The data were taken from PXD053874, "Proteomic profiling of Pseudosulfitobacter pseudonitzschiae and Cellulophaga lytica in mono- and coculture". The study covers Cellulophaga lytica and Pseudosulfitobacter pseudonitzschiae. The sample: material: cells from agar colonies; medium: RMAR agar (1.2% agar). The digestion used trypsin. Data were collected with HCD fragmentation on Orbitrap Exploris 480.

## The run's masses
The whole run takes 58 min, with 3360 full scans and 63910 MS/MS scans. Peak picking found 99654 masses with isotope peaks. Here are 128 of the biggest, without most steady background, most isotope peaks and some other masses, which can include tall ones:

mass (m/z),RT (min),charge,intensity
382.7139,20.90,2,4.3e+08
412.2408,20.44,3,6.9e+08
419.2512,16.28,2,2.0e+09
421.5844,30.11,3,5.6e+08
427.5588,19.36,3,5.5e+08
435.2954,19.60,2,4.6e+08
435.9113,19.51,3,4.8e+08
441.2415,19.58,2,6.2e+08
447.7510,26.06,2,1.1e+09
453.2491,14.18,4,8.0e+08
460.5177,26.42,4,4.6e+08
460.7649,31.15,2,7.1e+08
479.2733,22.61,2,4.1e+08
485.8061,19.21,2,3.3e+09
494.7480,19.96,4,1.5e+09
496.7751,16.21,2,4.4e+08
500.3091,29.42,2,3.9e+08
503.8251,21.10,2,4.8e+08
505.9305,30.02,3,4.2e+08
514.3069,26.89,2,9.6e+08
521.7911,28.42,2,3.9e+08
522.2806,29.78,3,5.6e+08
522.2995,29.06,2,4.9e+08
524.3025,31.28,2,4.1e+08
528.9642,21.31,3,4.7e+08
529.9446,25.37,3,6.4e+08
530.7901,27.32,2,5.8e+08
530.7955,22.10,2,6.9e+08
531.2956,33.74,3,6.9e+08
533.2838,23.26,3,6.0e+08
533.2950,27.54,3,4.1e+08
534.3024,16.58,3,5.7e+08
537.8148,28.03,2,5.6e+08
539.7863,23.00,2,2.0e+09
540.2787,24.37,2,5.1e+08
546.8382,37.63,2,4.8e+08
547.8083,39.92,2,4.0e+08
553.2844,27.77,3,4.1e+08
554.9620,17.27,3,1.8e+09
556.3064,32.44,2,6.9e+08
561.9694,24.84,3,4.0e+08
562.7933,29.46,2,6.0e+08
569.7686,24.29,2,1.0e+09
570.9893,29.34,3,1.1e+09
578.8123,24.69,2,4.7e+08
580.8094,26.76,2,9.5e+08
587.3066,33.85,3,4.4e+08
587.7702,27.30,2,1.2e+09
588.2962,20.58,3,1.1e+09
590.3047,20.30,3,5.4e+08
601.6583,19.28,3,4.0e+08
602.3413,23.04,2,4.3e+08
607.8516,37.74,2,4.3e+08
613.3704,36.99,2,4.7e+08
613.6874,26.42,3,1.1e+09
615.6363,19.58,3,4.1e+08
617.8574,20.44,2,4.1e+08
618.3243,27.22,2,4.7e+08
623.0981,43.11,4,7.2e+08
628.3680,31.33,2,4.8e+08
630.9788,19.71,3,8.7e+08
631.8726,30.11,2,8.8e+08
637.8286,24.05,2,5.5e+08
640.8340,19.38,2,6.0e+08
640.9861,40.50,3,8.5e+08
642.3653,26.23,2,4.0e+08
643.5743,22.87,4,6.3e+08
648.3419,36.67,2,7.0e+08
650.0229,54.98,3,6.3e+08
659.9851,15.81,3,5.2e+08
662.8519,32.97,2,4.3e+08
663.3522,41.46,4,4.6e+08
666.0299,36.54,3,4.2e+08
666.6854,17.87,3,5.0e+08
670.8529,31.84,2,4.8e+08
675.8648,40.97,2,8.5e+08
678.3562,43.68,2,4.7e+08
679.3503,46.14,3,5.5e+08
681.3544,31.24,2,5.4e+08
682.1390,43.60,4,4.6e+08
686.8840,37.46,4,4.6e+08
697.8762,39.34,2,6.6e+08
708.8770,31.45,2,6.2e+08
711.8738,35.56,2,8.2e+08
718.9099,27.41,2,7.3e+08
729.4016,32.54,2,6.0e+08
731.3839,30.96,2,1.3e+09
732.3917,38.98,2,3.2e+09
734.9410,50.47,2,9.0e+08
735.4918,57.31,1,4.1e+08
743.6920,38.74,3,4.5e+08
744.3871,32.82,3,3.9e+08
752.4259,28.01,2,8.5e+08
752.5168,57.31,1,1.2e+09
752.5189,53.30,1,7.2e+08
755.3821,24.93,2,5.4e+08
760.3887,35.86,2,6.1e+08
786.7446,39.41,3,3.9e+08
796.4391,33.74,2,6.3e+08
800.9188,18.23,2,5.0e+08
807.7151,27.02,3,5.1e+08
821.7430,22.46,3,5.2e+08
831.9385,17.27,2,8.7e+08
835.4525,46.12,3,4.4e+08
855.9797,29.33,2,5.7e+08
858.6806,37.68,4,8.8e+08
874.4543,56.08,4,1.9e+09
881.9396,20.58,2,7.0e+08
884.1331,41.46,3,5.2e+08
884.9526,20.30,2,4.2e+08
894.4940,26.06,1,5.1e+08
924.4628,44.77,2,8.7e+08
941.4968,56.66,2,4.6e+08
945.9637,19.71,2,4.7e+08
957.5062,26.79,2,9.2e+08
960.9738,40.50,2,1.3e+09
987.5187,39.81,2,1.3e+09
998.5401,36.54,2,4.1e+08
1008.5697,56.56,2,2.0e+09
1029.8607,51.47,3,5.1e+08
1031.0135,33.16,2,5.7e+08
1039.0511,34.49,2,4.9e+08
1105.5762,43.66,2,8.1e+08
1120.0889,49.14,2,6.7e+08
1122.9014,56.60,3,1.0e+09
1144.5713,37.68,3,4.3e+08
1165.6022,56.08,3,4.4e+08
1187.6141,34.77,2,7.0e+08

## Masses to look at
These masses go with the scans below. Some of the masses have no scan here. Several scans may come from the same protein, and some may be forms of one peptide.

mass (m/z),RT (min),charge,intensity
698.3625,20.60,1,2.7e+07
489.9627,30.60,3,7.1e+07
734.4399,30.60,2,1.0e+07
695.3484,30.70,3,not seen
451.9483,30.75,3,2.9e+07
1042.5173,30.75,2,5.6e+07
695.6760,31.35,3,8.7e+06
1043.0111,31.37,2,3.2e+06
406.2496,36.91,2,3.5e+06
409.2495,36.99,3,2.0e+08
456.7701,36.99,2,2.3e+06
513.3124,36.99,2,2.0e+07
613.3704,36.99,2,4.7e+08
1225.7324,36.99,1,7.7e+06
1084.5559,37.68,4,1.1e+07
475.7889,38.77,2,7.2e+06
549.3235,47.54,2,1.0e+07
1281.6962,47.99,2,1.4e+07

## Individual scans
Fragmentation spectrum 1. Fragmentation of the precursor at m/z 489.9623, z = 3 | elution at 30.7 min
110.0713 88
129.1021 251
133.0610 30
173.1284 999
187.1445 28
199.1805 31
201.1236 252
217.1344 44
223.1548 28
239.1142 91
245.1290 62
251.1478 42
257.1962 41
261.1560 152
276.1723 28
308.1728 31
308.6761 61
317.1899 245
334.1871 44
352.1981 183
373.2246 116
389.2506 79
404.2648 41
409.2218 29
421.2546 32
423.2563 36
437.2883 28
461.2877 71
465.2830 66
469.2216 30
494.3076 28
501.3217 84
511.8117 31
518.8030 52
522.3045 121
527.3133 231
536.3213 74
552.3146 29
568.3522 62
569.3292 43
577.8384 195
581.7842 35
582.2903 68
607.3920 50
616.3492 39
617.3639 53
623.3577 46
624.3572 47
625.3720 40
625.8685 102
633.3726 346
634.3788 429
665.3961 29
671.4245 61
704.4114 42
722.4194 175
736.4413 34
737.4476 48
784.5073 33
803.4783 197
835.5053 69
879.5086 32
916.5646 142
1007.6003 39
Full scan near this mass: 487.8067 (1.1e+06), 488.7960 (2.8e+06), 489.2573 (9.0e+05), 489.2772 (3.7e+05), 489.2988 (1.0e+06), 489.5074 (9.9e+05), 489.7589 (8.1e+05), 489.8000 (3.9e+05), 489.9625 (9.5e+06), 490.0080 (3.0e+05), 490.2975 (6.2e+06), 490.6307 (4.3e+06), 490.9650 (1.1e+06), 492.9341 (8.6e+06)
Fragment matches: 133.06 y1, 261.16 y2, 389.25 y3, 536.32 y4, 633.37 y5, 317.19 y5++, 803.48 y7, 916.56 y8, 527.31 y9++, 577.84 y10++, 634.38 y11++, 423.26 y11+++, 201.12 b2, 552.31 b5, 665.40 b6, 722.42 b7, 835.51 b8, 616.35 y5-NH3, 308.68 y5-NH3++, 518.80 y9-NH3++, 569.33 y10-NH3++, 625.37 y11-H2O++, 625.87 y11-NH3++, 704.41 b7-H2O, 173.13 a2, 217.13 internal PF-CO, 239.11 internal TH, 245.13 internal PF, 257.20 internal KK, 276.17 internal FK, 308.17 internal HLG, 334.19 internal LTH-H2O, 352.20 internal LTH, 373.22 internal PFK, 404.26 internal FKK, 409.22 internal THLG, 421.25 internal HLGL, 465.28 internal LLTH, 501.32 internal PFKK, 110.07 Imm-H
Candidate: SLLTHLGLPFKKN
ID confidence: 0.99

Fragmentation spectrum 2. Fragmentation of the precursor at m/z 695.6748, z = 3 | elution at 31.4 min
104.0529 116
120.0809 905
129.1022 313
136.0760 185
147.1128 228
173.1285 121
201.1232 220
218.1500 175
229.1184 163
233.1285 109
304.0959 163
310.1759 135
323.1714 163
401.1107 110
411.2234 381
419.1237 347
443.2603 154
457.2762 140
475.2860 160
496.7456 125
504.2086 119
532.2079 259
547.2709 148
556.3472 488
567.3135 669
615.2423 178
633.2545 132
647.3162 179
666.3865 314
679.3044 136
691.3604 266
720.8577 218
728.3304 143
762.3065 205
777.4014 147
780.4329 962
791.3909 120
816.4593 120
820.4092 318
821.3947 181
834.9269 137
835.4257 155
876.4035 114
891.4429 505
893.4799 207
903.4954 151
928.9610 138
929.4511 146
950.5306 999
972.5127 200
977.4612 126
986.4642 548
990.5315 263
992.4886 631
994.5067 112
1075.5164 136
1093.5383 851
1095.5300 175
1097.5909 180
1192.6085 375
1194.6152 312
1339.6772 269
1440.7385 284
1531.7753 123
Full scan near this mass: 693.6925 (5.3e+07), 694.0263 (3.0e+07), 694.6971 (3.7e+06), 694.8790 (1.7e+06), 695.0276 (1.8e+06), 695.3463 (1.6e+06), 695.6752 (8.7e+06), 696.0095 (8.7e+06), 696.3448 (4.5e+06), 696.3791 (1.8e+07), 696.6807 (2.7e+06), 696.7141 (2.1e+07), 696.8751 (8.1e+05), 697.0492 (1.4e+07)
Fragment matches: 147.11 y1, 218.15 y2, 475.29 y4, 691.36 y6, 820.41 y7, 891.44 y8, 496.75 y9++, 547.27 y10++, 1192.61 y11, 1339.68 y12, 1440.74 y13, 720.86 y13++, 777.40 y14++, 834.93 y15++, 928.96 y17++, 986.46 y18++, 229.12 b2, 532.21 b5, 992.49 b9, 1093.54 b10, 129.10 y1-H2O, 457.28 y4-H2O, 977.46 y18-H2O++, 728.33 b7-H2O, 1075.52 b10-H2O, 201.12 a2, 304.10 internal N(deam)GM, 419.12 internal N(deam)GMD, 104.05 Imm-M, 120.08 Imm-F, 835.43 y15++ isotope
Candidate: IN(deam)GMDITFVTTAETDKEAK
ID confidence: 0.99

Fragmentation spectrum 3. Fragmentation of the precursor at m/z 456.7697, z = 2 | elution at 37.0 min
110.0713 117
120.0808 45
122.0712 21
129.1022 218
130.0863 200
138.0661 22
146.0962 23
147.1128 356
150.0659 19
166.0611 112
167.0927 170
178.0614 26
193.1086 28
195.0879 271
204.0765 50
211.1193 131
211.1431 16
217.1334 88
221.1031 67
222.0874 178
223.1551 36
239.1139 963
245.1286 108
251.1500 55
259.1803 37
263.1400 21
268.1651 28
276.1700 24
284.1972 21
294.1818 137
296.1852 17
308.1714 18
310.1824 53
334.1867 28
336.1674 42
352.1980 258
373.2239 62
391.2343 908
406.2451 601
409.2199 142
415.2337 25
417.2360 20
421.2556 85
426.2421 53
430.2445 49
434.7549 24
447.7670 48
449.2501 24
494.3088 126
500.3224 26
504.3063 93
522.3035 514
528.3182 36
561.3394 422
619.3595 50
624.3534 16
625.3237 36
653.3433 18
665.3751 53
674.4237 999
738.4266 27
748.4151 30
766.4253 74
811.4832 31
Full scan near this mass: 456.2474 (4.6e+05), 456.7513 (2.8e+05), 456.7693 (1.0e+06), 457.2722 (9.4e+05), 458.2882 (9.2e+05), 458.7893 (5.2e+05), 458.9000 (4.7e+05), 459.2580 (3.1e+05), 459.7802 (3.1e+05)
Fragment matches: 147.11 y1, 294.18 y2, 391.23 y3, 561.34 y5, 674.42 y6, 811.48 y7, 406.25 y7++, 239.11 b2, 352.20 b3, 409.22 b4, 522.30 b5, 619.36 b6, 310.18 b6++, 766.43 b7, 129.10 y1-H2O, 130.09 y1-NH3, 276.17 y2-H2O, 373.22 y3-H2O, 221.10 b2-H2O, 334.19 b3-H2O, 748.42 b7-H2O, 211.12 a2, 494.31 a5, 738.43 a7, 447.77 p-H2O++, 211.14 internal LP, 217.13 internal PF-CO, 223.16 internal HL-CO, 245.13 internal PF, 251.15 internal HL, 268.17 internal GLP, 284.20 internal LGL, 308.17 internal HLG, 415.23 internal GLPF, 421.26 internal HLGL, 110.07 Imm-H, 120.08 Imm-F
Candidate: THLGLPFK
ID confidence: 0.99

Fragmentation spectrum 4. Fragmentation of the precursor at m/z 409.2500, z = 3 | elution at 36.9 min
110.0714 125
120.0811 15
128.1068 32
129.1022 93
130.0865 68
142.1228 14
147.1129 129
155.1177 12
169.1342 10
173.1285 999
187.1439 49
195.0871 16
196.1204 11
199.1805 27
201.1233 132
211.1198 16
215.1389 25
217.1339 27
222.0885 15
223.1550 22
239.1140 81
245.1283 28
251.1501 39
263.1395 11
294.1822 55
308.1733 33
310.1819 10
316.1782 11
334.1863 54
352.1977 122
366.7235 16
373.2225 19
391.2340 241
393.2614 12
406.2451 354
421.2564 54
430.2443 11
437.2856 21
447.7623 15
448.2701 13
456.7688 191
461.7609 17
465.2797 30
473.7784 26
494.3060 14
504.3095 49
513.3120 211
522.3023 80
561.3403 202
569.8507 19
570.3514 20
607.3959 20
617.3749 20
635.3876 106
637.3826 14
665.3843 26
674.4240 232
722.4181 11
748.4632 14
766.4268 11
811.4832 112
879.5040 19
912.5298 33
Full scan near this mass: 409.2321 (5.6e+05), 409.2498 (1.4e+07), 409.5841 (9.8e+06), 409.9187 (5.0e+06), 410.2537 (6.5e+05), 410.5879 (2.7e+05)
Against scan 1, the neutral mass is about 242.14 Da lighter. The peaks in common include scan 1's b2 and b7. Shifted by that mass, divided by the ion's charge: scan 1's y3 to 147.11 (y1 here), y4 to 294.18 (y2 here), y5 to 391.23 (y3 here), y5++ to 196.12 (y3++ here), y7 to 561.34 (y5 here).
Fragment matches: 147.11 y1, 294.18 y2, 391.23 y3, 196.12 y3++, 561.34 y5, 674.42 y6, 811.48 y7, 406.25 y7++, 912.53 y8, 456.77 y8++, 513.31 y9++, 569.85 y10++, 201.12 b2, 722.42 b7, 129.10 y1-H2O, 130.09 y1-NH3, 373.22 y3-H2O, 447.76 y8-H2O++, 173.13 a2, 187.14 internal LT-CO, 211.12 internal TH-CO, 215.14 internal LT, 217.13 internal PF-CO, 223.16 internal HL-CO, 239.11 internal TH, 245.13 internal PF, 251.15 internal HL, 308.17 internal HLG, 334.19 internal LTH-H2O, 352.20 internal LTH, 421.26 internal HLGL, 465.28 internal LLTH, 110.07 Imm-H, 120.08 Imm-F, 570.35 y10++ isotope
Candidate: SLLTHLGLPFK
ID confidence: 0.99

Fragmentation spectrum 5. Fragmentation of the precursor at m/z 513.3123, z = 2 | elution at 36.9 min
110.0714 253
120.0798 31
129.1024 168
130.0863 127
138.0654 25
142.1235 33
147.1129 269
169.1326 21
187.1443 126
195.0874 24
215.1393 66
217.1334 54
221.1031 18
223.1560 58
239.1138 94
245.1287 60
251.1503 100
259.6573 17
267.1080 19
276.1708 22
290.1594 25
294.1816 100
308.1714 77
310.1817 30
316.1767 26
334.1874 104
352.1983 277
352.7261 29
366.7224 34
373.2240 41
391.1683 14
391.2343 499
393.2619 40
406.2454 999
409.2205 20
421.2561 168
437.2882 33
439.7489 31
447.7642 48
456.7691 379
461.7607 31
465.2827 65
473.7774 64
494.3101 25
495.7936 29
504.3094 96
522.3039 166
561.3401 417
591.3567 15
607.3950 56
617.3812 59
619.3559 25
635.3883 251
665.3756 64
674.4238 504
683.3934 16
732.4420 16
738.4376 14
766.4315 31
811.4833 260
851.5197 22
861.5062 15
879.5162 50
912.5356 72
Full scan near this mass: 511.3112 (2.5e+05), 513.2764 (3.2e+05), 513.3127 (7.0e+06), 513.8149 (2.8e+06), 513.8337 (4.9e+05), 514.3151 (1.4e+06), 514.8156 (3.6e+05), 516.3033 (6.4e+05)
Against scan 3, the neutral mass is about 113.09 Da heavier. The two peak together, so the shorter may have broken off the longer in the ion source. Recurring here: that scan's y1, y2, y3, y5, y6, y7 and y7++. Moved by the same mass: scan 3's b2 to 352.20 (b3 here), b3 to 465.28 (b4 here), b4 to 522.30 (b5 here), b5 to 635.39 (b6 here), b6 to 732.44 (b7 here).
Fragment matches: 147.11 y1, 294.18 y2, 391.23 y3, 561.34 y5, 674.42 y6, 811.48 y7, 406.25 y7++, 912.54 y8, 456.77 y8++, 215.14 b2, 352.20 b3, 465.28 b4, 522.30 b5, 635.39 b6, 732.44 b7, 366.72 b7++, 879.52 b8, 129.10 y1-H2O, 130.09 y1-NH3, 276.17 y2-H2O, 373.22 y3-H2O, 447.76 y8-H2O++, 334.19 b3-H2O, 617.38 b6-H2O, 861.51 b8-H2O, 187.14 a2, 437.29 a4, 494.31 a5, 607.40 a6, 851.52 a8, 217.13 internal PF-CO, 221.10 internal TH-H2O, 223.16 internal HL-CO, 239.11 internal TH, 245.13 internal PF, 251.15 internal HL, 308.17 internal HLG, 409.22 internal THLG, 421.26 internal HLGL, 110.07 Imm-H, 120.08 Imm-F
Candidate: LTHLGLPFK
ID confidence: 0.99

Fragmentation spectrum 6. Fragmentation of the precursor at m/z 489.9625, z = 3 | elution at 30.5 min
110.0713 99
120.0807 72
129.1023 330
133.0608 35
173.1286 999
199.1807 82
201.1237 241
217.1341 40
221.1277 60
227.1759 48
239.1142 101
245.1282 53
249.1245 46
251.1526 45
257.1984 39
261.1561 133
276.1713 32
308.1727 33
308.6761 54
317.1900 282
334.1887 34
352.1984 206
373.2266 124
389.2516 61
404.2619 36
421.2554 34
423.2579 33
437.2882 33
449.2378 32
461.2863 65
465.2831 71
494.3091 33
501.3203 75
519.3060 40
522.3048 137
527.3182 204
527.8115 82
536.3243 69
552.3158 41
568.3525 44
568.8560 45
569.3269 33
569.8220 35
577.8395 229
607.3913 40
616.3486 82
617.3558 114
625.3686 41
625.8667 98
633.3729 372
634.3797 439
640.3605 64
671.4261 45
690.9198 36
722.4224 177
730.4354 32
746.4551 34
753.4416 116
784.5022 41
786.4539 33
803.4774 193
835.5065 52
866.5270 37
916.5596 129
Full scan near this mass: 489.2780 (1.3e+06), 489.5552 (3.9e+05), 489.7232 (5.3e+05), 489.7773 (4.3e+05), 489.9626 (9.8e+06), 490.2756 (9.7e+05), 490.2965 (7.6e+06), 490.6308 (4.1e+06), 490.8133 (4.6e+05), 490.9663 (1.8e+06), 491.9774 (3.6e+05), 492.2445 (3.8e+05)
The same precursor as scan 1 and at about the same time. Recurring here: scan 1's y5, y5++, y7, y8, y9++, y10++, y11++ and y11+++.
Fragment matches: 133.06 y1, 261.16 y2, 389.25 y3, 536.32 y4, 633.37 y5, 317.19 y5++, 746.46 y6, 803.48 y7, 916.56 y8, 527.32 y9++, 577.84 y10++, 634.38 y11++, 423.26 y11+++, 690.92 y12++, 201.12 b2, 552.32 b5, 722.42 b7, 835.51 b8, 616.35 y5-NH3, 308.68 y5-NH3++, 786.45 y7-NH3, 569.33 y10-NH3++, 625.37 y11-H2O++, 625.87 y11-NH3++, 173.13 a2, 199.18 internal LL-CO, 217.13 internal PF-CO, 227.18 internal LL, 239.11 internal TH, 245.13 internal PF, 251.15 internal HL, 257.20 internal KK, 276.17 internal FK, 308.17 internal HLG, 334.19 internal LTH-H2O, 352.20 internal LTH, 373.23 internal PFK, 421.26 internal HLGL, 465.28 internal LLTH, 501.32 internal PFKK, 110.07 Imm-H, 120.08 Imm-F
Candidate: SLLTHLGLPFKKN
ID confidence: 0.99

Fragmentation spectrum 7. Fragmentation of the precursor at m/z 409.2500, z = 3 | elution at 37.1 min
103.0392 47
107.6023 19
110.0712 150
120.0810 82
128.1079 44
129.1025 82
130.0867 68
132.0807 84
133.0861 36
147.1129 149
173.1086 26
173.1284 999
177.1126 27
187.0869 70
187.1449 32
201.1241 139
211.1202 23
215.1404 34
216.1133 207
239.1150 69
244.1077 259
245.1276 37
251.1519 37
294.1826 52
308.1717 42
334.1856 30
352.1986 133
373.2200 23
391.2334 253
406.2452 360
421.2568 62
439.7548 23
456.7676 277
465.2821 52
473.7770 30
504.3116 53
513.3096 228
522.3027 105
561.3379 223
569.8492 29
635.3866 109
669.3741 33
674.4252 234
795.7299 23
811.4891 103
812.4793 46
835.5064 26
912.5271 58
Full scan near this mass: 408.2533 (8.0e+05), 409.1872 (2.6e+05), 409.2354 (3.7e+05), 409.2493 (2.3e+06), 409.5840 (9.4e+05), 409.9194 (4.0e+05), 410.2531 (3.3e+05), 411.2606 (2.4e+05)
Same precursor as scan 4 and at about the same time. Recurring here: scan 4's y5, y6, y7, y7++, y8, y8++, y9++ and y10++.
Fragment matches: 147.11 y1, 294.18 y2, 391.23 y3, 504.31 y4, 561.34 y5, 674.43 y6, 811.49 y7, 406.25 y7++, 912.53 y8, 456.77 y8++, 513.31 y9++, 569.85 y10++, 201.12 b2, 835.51 b8, 129.10 y1-H2O, 130.09 y1-NH3, 373.22 y3-H2O, 173.13 a2, 187.14 internal LT-CO, 211.12 internal TH-CO, 215.14 internal LT, 239.12 internal TH, 245.13 internal PF, 251.15 internal HL, 308.17 internal HLG, 334.19 internal LTH-H2O, 352.20 internal LTH, 421.26 internal HLGL, 465.28 internal LLTH, 110.07 Imm-H, 120.08 Imm-F
Candidate: SLLTHLGLPFK
ID confidence: 0.99

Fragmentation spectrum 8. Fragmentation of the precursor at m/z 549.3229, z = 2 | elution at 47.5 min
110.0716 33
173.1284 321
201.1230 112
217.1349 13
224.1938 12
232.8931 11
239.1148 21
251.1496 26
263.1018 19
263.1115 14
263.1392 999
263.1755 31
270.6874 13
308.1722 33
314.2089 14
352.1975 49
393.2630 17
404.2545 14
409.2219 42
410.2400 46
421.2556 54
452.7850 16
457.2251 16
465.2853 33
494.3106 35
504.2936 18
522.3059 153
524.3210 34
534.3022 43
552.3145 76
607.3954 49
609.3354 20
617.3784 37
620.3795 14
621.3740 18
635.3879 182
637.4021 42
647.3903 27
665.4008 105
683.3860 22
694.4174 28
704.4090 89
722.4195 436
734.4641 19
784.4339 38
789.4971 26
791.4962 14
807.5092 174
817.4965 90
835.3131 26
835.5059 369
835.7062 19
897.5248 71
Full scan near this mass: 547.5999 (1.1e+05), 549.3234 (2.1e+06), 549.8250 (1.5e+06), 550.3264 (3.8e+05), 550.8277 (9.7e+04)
Against scan 4, this peptide measures about 128.10 Da lighter. Shared peaks include that scan's b2 and b7. Shifted by that mass: that scan's y3 to 263.14 (y2 here), y7 to 683.39 (y6 here), y8 to 784.43 (y7 here).
Fragment matches: 263.14 y2, 683.39 y6, 784.43 y7, 897.52 y8, 201.12 b2, 314.21 b3, 552.31 b5, 665.40 b6, 722.42 b7, 835.51 b8, 534.30 b5-H2O, 647.39 b6-H2O, 704.41 b7-H2O, 817.50 b8-H2O, 173.13 a2, 524.32 a5, 637.40 a6, 807.51 a8, 239.11 internal TH, 251.15 internal HL, 308.17 internal HLG, 352.20 internal LTH, 409.22 internal THLG, 421.26 internal HLGL, 465.29 internal LLTH, 110.07 Imm-H
Candidate: SLLTHLGLPF
ID confidence: 0.99

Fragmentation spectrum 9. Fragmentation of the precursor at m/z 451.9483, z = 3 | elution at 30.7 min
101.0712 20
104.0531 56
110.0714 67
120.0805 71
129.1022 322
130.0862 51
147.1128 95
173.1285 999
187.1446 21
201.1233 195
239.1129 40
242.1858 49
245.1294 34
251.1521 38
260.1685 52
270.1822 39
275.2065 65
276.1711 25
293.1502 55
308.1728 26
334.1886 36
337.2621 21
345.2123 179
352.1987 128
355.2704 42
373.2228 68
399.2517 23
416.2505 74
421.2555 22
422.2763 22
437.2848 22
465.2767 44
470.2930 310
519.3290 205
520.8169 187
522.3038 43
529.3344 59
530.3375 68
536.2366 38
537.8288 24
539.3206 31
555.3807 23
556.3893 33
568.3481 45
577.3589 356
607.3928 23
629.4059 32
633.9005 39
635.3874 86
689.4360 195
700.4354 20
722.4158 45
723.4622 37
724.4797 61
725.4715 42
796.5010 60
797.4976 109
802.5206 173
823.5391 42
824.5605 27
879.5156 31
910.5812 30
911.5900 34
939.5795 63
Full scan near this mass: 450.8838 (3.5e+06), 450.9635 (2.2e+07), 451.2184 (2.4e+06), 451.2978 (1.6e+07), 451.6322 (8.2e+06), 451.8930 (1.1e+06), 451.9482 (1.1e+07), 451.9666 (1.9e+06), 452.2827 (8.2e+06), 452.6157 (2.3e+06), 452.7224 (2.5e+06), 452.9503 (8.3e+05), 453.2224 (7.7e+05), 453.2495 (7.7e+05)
Against scan 1, the neutral mass is about 114.04 Da lighter. Recurring here: scan 1's b2 and b7. Moved by the same mass, divided by the ion's charge: scan 1's y2 to 147.11 (y1 here), y3 to 275.21 (y2 here), y4 to 422.28 (y3 here), y5 to 519.33 (y4 here), y5++ to 260.17 (y4++ here).
Fragment matches: 147.11 y1, 275.21 y2, 422.28 y3, 519.33 y4, 260.17 y4++, 689.44 y6, 802.52 y7, 939.58 y8, 470.29 y8++, 520.82 y9++, 577.36 y10++, 633.90 y11++, 201.12 b2, 722.42 b7, 129.10 y1-H2O, 130.09 y1-NH3, 568.35 y10-H2O++, 173.13 a2, 239.11 internal TH, 245.13 internal PF, 251.15 internal HL, 276.17 internal FK, 308.17 internal HLG, 334.19 internal LTH-H2O, 352.20 internal LTH, 373.22 internal PFK, 421.26 internal HLGL, 110.07 Imm-H, 120.08 Imm-F
Candidate: SLLTHLGLPFKK
ID confidence: 0.99

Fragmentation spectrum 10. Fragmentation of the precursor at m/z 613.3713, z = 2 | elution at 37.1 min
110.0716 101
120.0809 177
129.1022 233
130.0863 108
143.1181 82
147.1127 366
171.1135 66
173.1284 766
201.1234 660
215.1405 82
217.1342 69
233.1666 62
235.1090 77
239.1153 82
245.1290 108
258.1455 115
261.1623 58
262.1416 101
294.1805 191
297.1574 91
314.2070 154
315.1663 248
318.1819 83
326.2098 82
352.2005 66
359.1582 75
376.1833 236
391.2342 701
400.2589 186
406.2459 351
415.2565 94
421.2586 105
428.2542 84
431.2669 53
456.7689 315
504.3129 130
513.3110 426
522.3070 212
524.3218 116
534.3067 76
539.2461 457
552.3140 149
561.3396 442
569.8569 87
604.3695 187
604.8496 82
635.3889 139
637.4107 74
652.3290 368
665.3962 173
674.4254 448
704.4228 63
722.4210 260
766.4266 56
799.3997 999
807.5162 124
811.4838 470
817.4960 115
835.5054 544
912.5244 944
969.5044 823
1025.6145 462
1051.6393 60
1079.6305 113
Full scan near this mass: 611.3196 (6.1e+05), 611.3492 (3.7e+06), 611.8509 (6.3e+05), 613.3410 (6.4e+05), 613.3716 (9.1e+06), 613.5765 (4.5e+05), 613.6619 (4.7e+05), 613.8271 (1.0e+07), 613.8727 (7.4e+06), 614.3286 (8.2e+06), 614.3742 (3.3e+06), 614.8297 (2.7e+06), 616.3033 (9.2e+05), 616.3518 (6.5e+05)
The same neutral mass as scan 4, in a different charge state and at about the same time. The peaks in common include that scan's y5, y6, y7, y7++, y8, y8++, y9++ and y10++.
Fragment matches: 147.11 y1, 294.18 y2, 391.23 y3, 504.31 y4, 561.34 y5, 674.43 y6, 811.48 y7, 406.25 y7++, 912.52 y8, 456.77 y8++, 1025.61 y9, 513.31 y9++, 569.86 y10++, 201.12 b2, 314.21 b3, 415.26 b4, 552.31 b5, 665.40 b6, 722.42 b7, 835.51 b8, 1079.63 b10, 129.10 y1-H2O, 130.09 y1-NH3, 534.31 b5-H2O, 817.50 b8-H2O, 173.13 a2, 524.32 a5, 604.37 p-H2O++, 604.85 p-NH3++, 143.12 internal LG-CO, 171.11 internal LG, 215.14 internal LT, 217.13 internal PF-CO, 239.12 internal TH, 245.13 internal PF, 352.20 internal LTH, 421.26 internal HLGL, 110.07 Imm-H, 120.08 Imm-F
Candidate: SLLTHLGLPFK
ID confidence: 0.99
Probably co-isolated: SGLGLFLYNDK/2 at m/z 613.83, with 258.15 b3, 262.14 y2, 315.17 b4, 376.18 y3, 539.25 y4, 652.33 y5, 799.40 y6, 969.50 y8

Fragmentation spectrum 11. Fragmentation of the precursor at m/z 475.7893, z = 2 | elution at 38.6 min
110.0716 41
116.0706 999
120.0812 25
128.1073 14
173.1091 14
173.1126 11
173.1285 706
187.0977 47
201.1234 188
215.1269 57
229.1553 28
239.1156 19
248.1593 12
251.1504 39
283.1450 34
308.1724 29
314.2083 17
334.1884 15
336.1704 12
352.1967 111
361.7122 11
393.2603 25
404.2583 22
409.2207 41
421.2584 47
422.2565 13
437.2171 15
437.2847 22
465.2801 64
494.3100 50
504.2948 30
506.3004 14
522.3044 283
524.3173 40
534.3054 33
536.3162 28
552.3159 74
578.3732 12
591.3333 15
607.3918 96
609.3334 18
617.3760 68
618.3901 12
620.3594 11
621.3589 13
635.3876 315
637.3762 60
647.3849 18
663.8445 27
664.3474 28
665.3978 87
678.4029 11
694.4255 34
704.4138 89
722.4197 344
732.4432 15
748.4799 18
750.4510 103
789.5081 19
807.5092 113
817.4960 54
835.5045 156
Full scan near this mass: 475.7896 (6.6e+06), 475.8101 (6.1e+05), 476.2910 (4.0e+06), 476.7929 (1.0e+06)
Compared with scan 8, this peptide measures about 147.07 Da lighter. The peaks in common include that scan's b2, b3, b5, b6, b7 and b8. Moved by the same mass: that scan's y2 to 116.07 (y1 here), y6 to 536.32 (y5 here), y8 to 750.45 (y7 here).
Fragment matches: 116.07 y1, 229.16 y2, 536.32 y5, 750.45 y7, 201.12 b2, 314.21 b3, 552.32 b5, 665.40 b6, 722.42 b7, 361.71 b7++, 835.50 b8, 732.44 y7-H2O, 534.31 b5-H2O, 647.38 b6-H2O, 704.41 b7-H2O, 817.50 b8-H2O, 173.13 a2, 524.32 a5, 694.43 a7, 807.51 a8, 239.12 internal TH, 251.15 internal HL, 308.17 internal HLG, 334.19 internal LTH-H2O, 352.20 internal LTH, 409.22 internal THLG, 421.26 internal HLGL, 465.28 internal LLTH, 110.07 Imm-H
Candidate: SLLTHLGLP
ID confidence: 0.99

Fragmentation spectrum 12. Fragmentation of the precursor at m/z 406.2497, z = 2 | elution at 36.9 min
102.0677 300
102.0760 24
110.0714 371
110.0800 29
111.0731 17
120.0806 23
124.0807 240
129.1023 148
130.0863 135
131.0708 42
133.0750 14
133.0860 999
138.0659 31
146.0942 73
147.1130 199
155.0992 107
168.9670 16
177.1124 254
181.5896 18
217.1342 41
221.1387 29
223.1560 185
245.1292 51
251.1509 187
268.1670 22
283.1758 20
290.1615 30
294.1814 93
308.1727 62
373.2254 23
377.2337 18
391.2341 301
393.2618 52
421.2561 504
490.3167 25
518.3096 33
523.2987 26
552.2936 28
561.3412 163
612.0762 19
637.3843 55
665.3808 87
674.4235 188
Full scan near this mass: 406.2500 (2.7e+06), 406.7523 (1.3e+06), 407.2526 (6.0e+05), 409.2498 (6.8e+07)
Compared with scan 3, this peptide measures about 101.04 Da lighter. The peaks in common include that scan's y1, y2, y3, y5 and y6. Moved by the same mass: scan 3's b3 to 251.15 (b2 here), b4 to 308.17 (b3 here), b5 to 421.26 (b4 here), b6 to 518.31 (b5 here), b7 to 665.38 (b6 here).
Fragment matches: 147.11 y1, 294.18 y2, 391.23 y3, 561.34 y5, 674.42 y6, 251.15 b2, 308.17 b3, 421.26 b4, 518.31 b5, 665.38 b6, 129.10 y1-H2O, 130.09 y1-NH3, 373.23 y3-H2O, 290.16 b3-H2O, 223.16 a2, 393.26 a4, 490.32 a5, 637.38 a6, 217.13 internal PF-CO, 245.13 internal PF, 268.17 internal GLP, 110.07 Imm-H, 120.08 Imm-F, 111.07 Imm-H isotope
Candidate: HLGLPFK
ID confidence: 0.90

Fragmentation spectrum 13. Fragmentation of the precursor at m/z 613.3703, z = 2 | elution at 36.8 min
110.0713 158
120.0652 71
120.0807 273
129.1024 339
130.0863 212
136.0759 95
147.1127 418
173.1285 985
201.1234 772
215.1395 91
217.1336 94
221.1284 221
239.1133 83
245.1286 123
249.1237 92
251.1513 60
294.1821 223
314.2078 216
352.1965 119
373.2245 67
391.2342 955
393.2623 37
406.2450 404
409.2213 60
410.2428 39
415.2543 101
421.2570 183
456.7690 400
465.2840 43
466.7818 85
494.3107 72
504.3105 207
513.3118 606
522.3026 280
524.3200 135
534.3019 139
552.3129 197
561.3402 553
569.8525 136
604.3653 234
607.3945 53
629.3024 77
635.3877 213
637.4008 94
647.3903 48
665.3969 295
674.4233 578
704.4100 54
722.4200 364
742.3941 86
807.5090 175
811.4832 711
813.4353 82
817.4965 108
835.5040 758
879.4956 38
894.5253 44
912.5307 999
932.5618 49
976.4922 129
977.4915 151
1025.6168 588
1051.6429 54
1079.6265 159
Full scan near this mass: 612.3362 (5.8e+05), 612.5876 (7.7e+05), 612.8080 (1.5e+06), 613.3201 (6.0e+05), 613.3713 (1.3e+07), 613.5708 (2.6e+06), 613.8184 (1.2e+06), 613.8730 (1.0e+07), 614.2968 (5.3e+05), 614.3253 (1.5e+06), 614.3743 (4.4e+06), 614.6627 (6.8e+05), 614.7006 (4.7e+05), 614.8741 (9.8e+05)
Same precursor as scan 10 and at about the same time. Shared peaks include scan 10's y6, y7, y7++, y8, y8++, y9, y9++ and y10++.
Fragment matches: 147.11 y1, 294.18 y2, 391.23 y3, 561.34 y5, 674.42 y6, 811.48 y7, 406.25 y7++, 912.53 y8, 456.77 y8++, 1025.62 y9, 513.31 y9++, 569.85 y10++, 201.12 b2, 314.21 b3, 415.25 b4, 552.31 b5, 665.40 b6, 722.42 b7, 835.50 b8, 932.56 b9, 466.78 b9++, 1079.63 b10, 129.10 y1-H2O, 130.09 y1-NH3, 373.22 y3-H2O, 894.53 y8-H2O, 534.30 b5-H2O, 647.39 b6-H2O, 704.41 b7-H2O, 817.50 b8-H2O, 173.13 a2, 524.32 a5, 637.40 a6, 807.51 a8, 604.37 p-H2O++, 215.14 internal LT, 217.13 internal PF-CO, 239.11 internal TH, 245.13 internal PF, 251.15 internal HL, 352.20 internal LTH, 409.22 internal THLG, 421.26 internal HLGL, 465.28 internal LLTH, 110.07 Imm-H, 120.08 Imm-F
Candidate: SLLTHLGLPFK
ID confidence: 0.99

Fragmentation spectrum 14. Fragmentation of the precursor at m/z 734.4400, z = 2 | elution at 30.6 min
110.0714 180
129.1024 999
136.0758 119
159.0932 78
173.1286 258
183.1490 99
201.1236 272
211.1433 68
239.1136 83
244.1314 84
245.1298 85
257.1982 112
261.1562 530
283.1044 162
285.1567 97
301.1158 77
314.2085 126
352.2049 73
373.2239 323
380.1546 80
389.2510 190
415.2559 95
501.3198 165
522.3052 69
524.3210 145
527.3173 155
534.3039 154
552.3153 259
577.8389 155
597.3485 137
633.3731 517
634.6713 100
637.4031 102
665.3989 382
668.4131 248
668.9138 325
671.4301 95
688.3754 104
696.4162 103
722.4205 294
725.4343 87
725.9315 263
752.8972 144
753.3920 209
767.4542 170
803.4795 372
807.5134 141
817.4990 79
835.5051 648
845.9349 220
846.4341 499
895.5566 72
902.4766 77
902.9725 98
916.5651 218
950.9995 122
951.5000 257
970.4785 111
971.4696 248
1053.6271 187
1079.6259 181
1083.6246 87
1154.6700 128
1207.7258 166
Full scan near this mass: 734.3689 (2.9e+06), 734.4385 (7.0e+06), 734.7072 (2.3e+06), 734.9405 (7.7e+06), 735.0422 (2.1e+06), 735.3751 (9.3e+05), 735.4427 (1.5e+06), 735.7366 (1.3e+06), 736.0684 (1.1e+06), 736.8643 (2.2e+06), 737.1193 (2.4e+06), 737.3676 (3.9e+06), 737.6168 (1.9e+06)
The same neutral mass as scan 6, at another charge and at about the same time. Recurring here: scan 6's b8, y2, y3, y5, y7, y8, y9++ and y10++.
Fragment matches: 261.16 y2, 389.25 y3, 633.37 y5, 803.48 y7, 916.57 y8, 1053.63 y9, 527.32 y9++, 1154.67 y10, 577.84 y10++, 201.12 b2, 314.21 b3, 415.26 b4, 552.32 b5, 665.40 b6, 722.42 b7, 835.51 b8, 1079.63 b10, 1207.73 b11, 668.41 b12++, 244.13 y2-NH3, 534.30 b5-H2O, 817.50 b8-H2O, 173.13 a2, 524.32 a5, 637.40 a6, 807.51 a8, 725.43 p-H2O++, 725.93 p-NH3++, 183.15 internal LP-CO, 211.14 internal LP, 239.11 internal TH, 245.13 internal PF, 257.20 internal KK, 373.22 internal PFK, 501.32 internal PFKK, 110.07 Imm-H, 668.91 b12++ isotope
Candidate: SLLTHLGLPFKKN
ID confidence: 0.99

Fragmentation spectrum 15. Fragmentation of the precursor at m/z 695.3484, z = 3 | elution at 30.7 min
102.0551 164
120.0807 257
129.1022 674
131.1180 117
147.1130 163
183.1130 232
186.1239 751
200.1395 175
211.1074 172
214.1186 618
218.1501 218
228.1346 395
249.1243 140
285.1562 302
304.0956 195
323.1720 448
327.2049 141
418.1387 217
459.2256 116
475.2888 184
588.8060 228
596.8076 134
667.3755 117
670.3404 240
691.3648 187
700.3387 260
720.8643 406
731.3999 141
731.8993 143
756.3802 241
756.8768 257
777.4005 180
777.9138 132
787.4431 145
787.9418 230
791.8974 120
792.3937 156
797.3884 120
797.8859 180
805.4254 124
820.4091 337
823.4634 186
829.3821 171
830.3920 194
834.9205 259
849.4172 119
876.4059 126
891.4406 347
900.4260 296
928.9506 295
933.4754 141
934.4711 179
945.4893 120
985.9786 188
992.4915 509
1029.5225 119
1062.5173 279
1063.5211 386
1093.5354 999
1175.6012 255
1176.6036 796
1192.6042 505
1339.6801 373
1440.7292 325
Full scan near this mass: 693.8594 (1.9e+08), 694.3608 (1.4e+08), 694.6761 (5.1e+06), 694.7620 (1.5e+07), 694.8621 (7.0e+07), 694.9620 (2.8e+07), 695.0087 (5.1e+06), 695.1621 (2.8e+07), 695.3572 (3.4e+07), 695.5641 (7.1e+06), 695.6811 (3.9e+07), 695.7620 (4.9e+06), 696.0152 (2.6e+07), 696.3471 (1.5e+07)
Relative to scan 2, the neutral mass is about 0.98 Da lighter. Shared peaks include that scan's y8, y11, y12, y13, y13++, y14++, y15++ and y17++. Moved by the same mass, divided by the ion's charge: that scan's b2 to 228.13, y18++ to 985.98.
Fragment matches: 147.11 y1, 218.15 y2, 475.29 y4, 691.36 y6, 820.41 y7, 891.44 y8, 992.49 y9, 1093.54 y10, 1192.60 y11, 596.81 y11++, 1339.68 y12, 670.34 y12++, 1440.73 y13, 720.86 y13++, 777.40 y14++, 834.92 y15++, 928.95 y17++, 985.98 y18++, 228.13 b2, 285.16 b3, 129.10 y1-H2O, 211.11 b2-NH3, 200.14 a2, 249.12 internal TF, 304.10 internal GMD, 418.14 internal NGMD, 102.06 Imm-E, 120.08 Imm-F
Candidate: INGMDITFVTTAETDKEAK
ID confidence: 0.99

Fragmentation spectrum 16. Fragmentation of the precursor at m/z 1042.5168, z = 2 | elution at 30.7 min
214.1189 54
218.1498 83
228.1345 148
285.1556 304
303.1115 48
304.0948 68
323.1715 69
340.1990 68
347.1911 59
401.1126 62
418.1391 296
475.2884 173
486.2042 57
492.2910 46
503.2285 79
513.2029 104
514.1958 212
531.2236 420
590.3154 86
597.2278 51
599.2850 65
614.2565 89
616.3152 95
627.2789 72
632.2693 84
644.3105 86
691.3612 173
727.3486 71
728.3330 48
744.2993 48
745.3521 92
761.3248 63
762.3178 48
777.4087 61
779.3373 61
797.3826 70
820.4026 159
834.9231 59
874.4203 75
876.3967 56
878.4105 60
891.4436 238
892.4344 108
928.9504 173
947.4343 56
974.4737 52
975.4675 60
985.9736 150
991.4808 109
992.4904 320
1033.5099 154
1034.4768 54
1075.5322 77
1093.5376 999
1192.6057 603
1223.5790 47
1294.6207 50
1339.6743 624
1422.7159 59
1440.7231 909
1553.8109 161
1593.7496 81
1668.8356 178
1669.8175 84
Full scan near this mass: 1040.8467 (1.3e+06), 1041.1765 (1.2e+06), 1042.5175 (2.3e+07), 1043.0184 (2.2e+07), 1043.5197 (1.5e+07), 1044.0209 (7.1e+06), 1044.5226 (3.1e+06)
Same neutral mass as scan 15, at another charge and at about the same time. Recurring here: that scan's y10, y11, y12, y13, y14++, y15++, y17++ and y18++.
Fragment matches: 218.15 y2, 347.19 y3, 475.29 y4, 590.32 y5, 691.36 y6, 820.40 y7, 891.44 y8, 992.49 y9, 1093.54 y10, 1192.61 y11, 1339.67 y12, 1440.72 y13, 1553.81 y14, 777.41 y14++, 1668.84 y15, 834.92 y15++, 928.95 y17++, 985.97 y18++, 228.13 b2, 285.16 b3, 531.22 b5, 644.31 b6, 745.35 b7, 975.47 y9-NH3, 1422.72 y13-H2O, 514.20 b5-NH3, 627.28 b6-NH3, 727.35 b7-H2O, 728.33 b7-NH3, 874.42 b8-H2O, 974.47 b9-NH3, 503.23 a5, 616.32 a6, 1033.51 p-H2O++, 303.11 internal NGM, 304.09 internal GMD, 418.14 internal NGMD
Candidate: INGMDITFVTTAETDKEAK
ID confidence: 0.99

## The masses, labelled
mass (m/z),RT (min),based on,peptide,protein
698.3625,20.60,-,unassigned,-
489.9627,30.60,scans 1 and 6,SLLTHLGLPFKKN,rplE
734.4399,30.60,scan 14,SLLTHLGLPFKKN,rplE
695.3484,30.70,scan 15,INGMDITFVTTAETDKEAK,rplE
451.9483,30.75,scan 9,SLLTHLGLPFKK,rplE
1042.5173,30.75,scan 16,INGMDITFVTTAETDKEAK,rplE
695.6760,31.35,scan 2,IN(deam)GMDITFVTTAETDKEAK,rplE
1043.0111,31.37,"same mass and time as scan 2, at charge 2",IN(deam)GMDITFVTTAETDKEAK,rplE
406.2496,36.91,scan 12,HLGLPFK,rplE
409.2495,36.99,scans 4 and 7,SLLTHLGLPFK,rplE
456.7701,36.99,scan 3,THLGLPFK,rplE
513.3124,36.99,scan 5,LTHLGLPFK,rplE
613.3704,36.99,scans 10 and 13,SLLTHLGLPFK,rplE
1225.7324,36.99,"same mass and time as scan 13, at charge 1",SLLTHLGLPFK,rplE
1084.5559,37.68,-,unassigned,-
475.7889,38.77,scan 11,SLLTHLGLP,rplE
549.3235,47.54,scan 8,SLLTHLGLPF,rplE
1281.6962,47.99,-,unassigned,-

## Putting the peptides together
- Scans 1, 2, 3, 4, 5, 6, 7, 8, 9, 10, 11, 12, 13, 14, 15 and 16: 9 peptides of Large ribosomal subunit protein uL5 (rplE, F0RF04). These scans cover residues 152-183 of its 183 residues.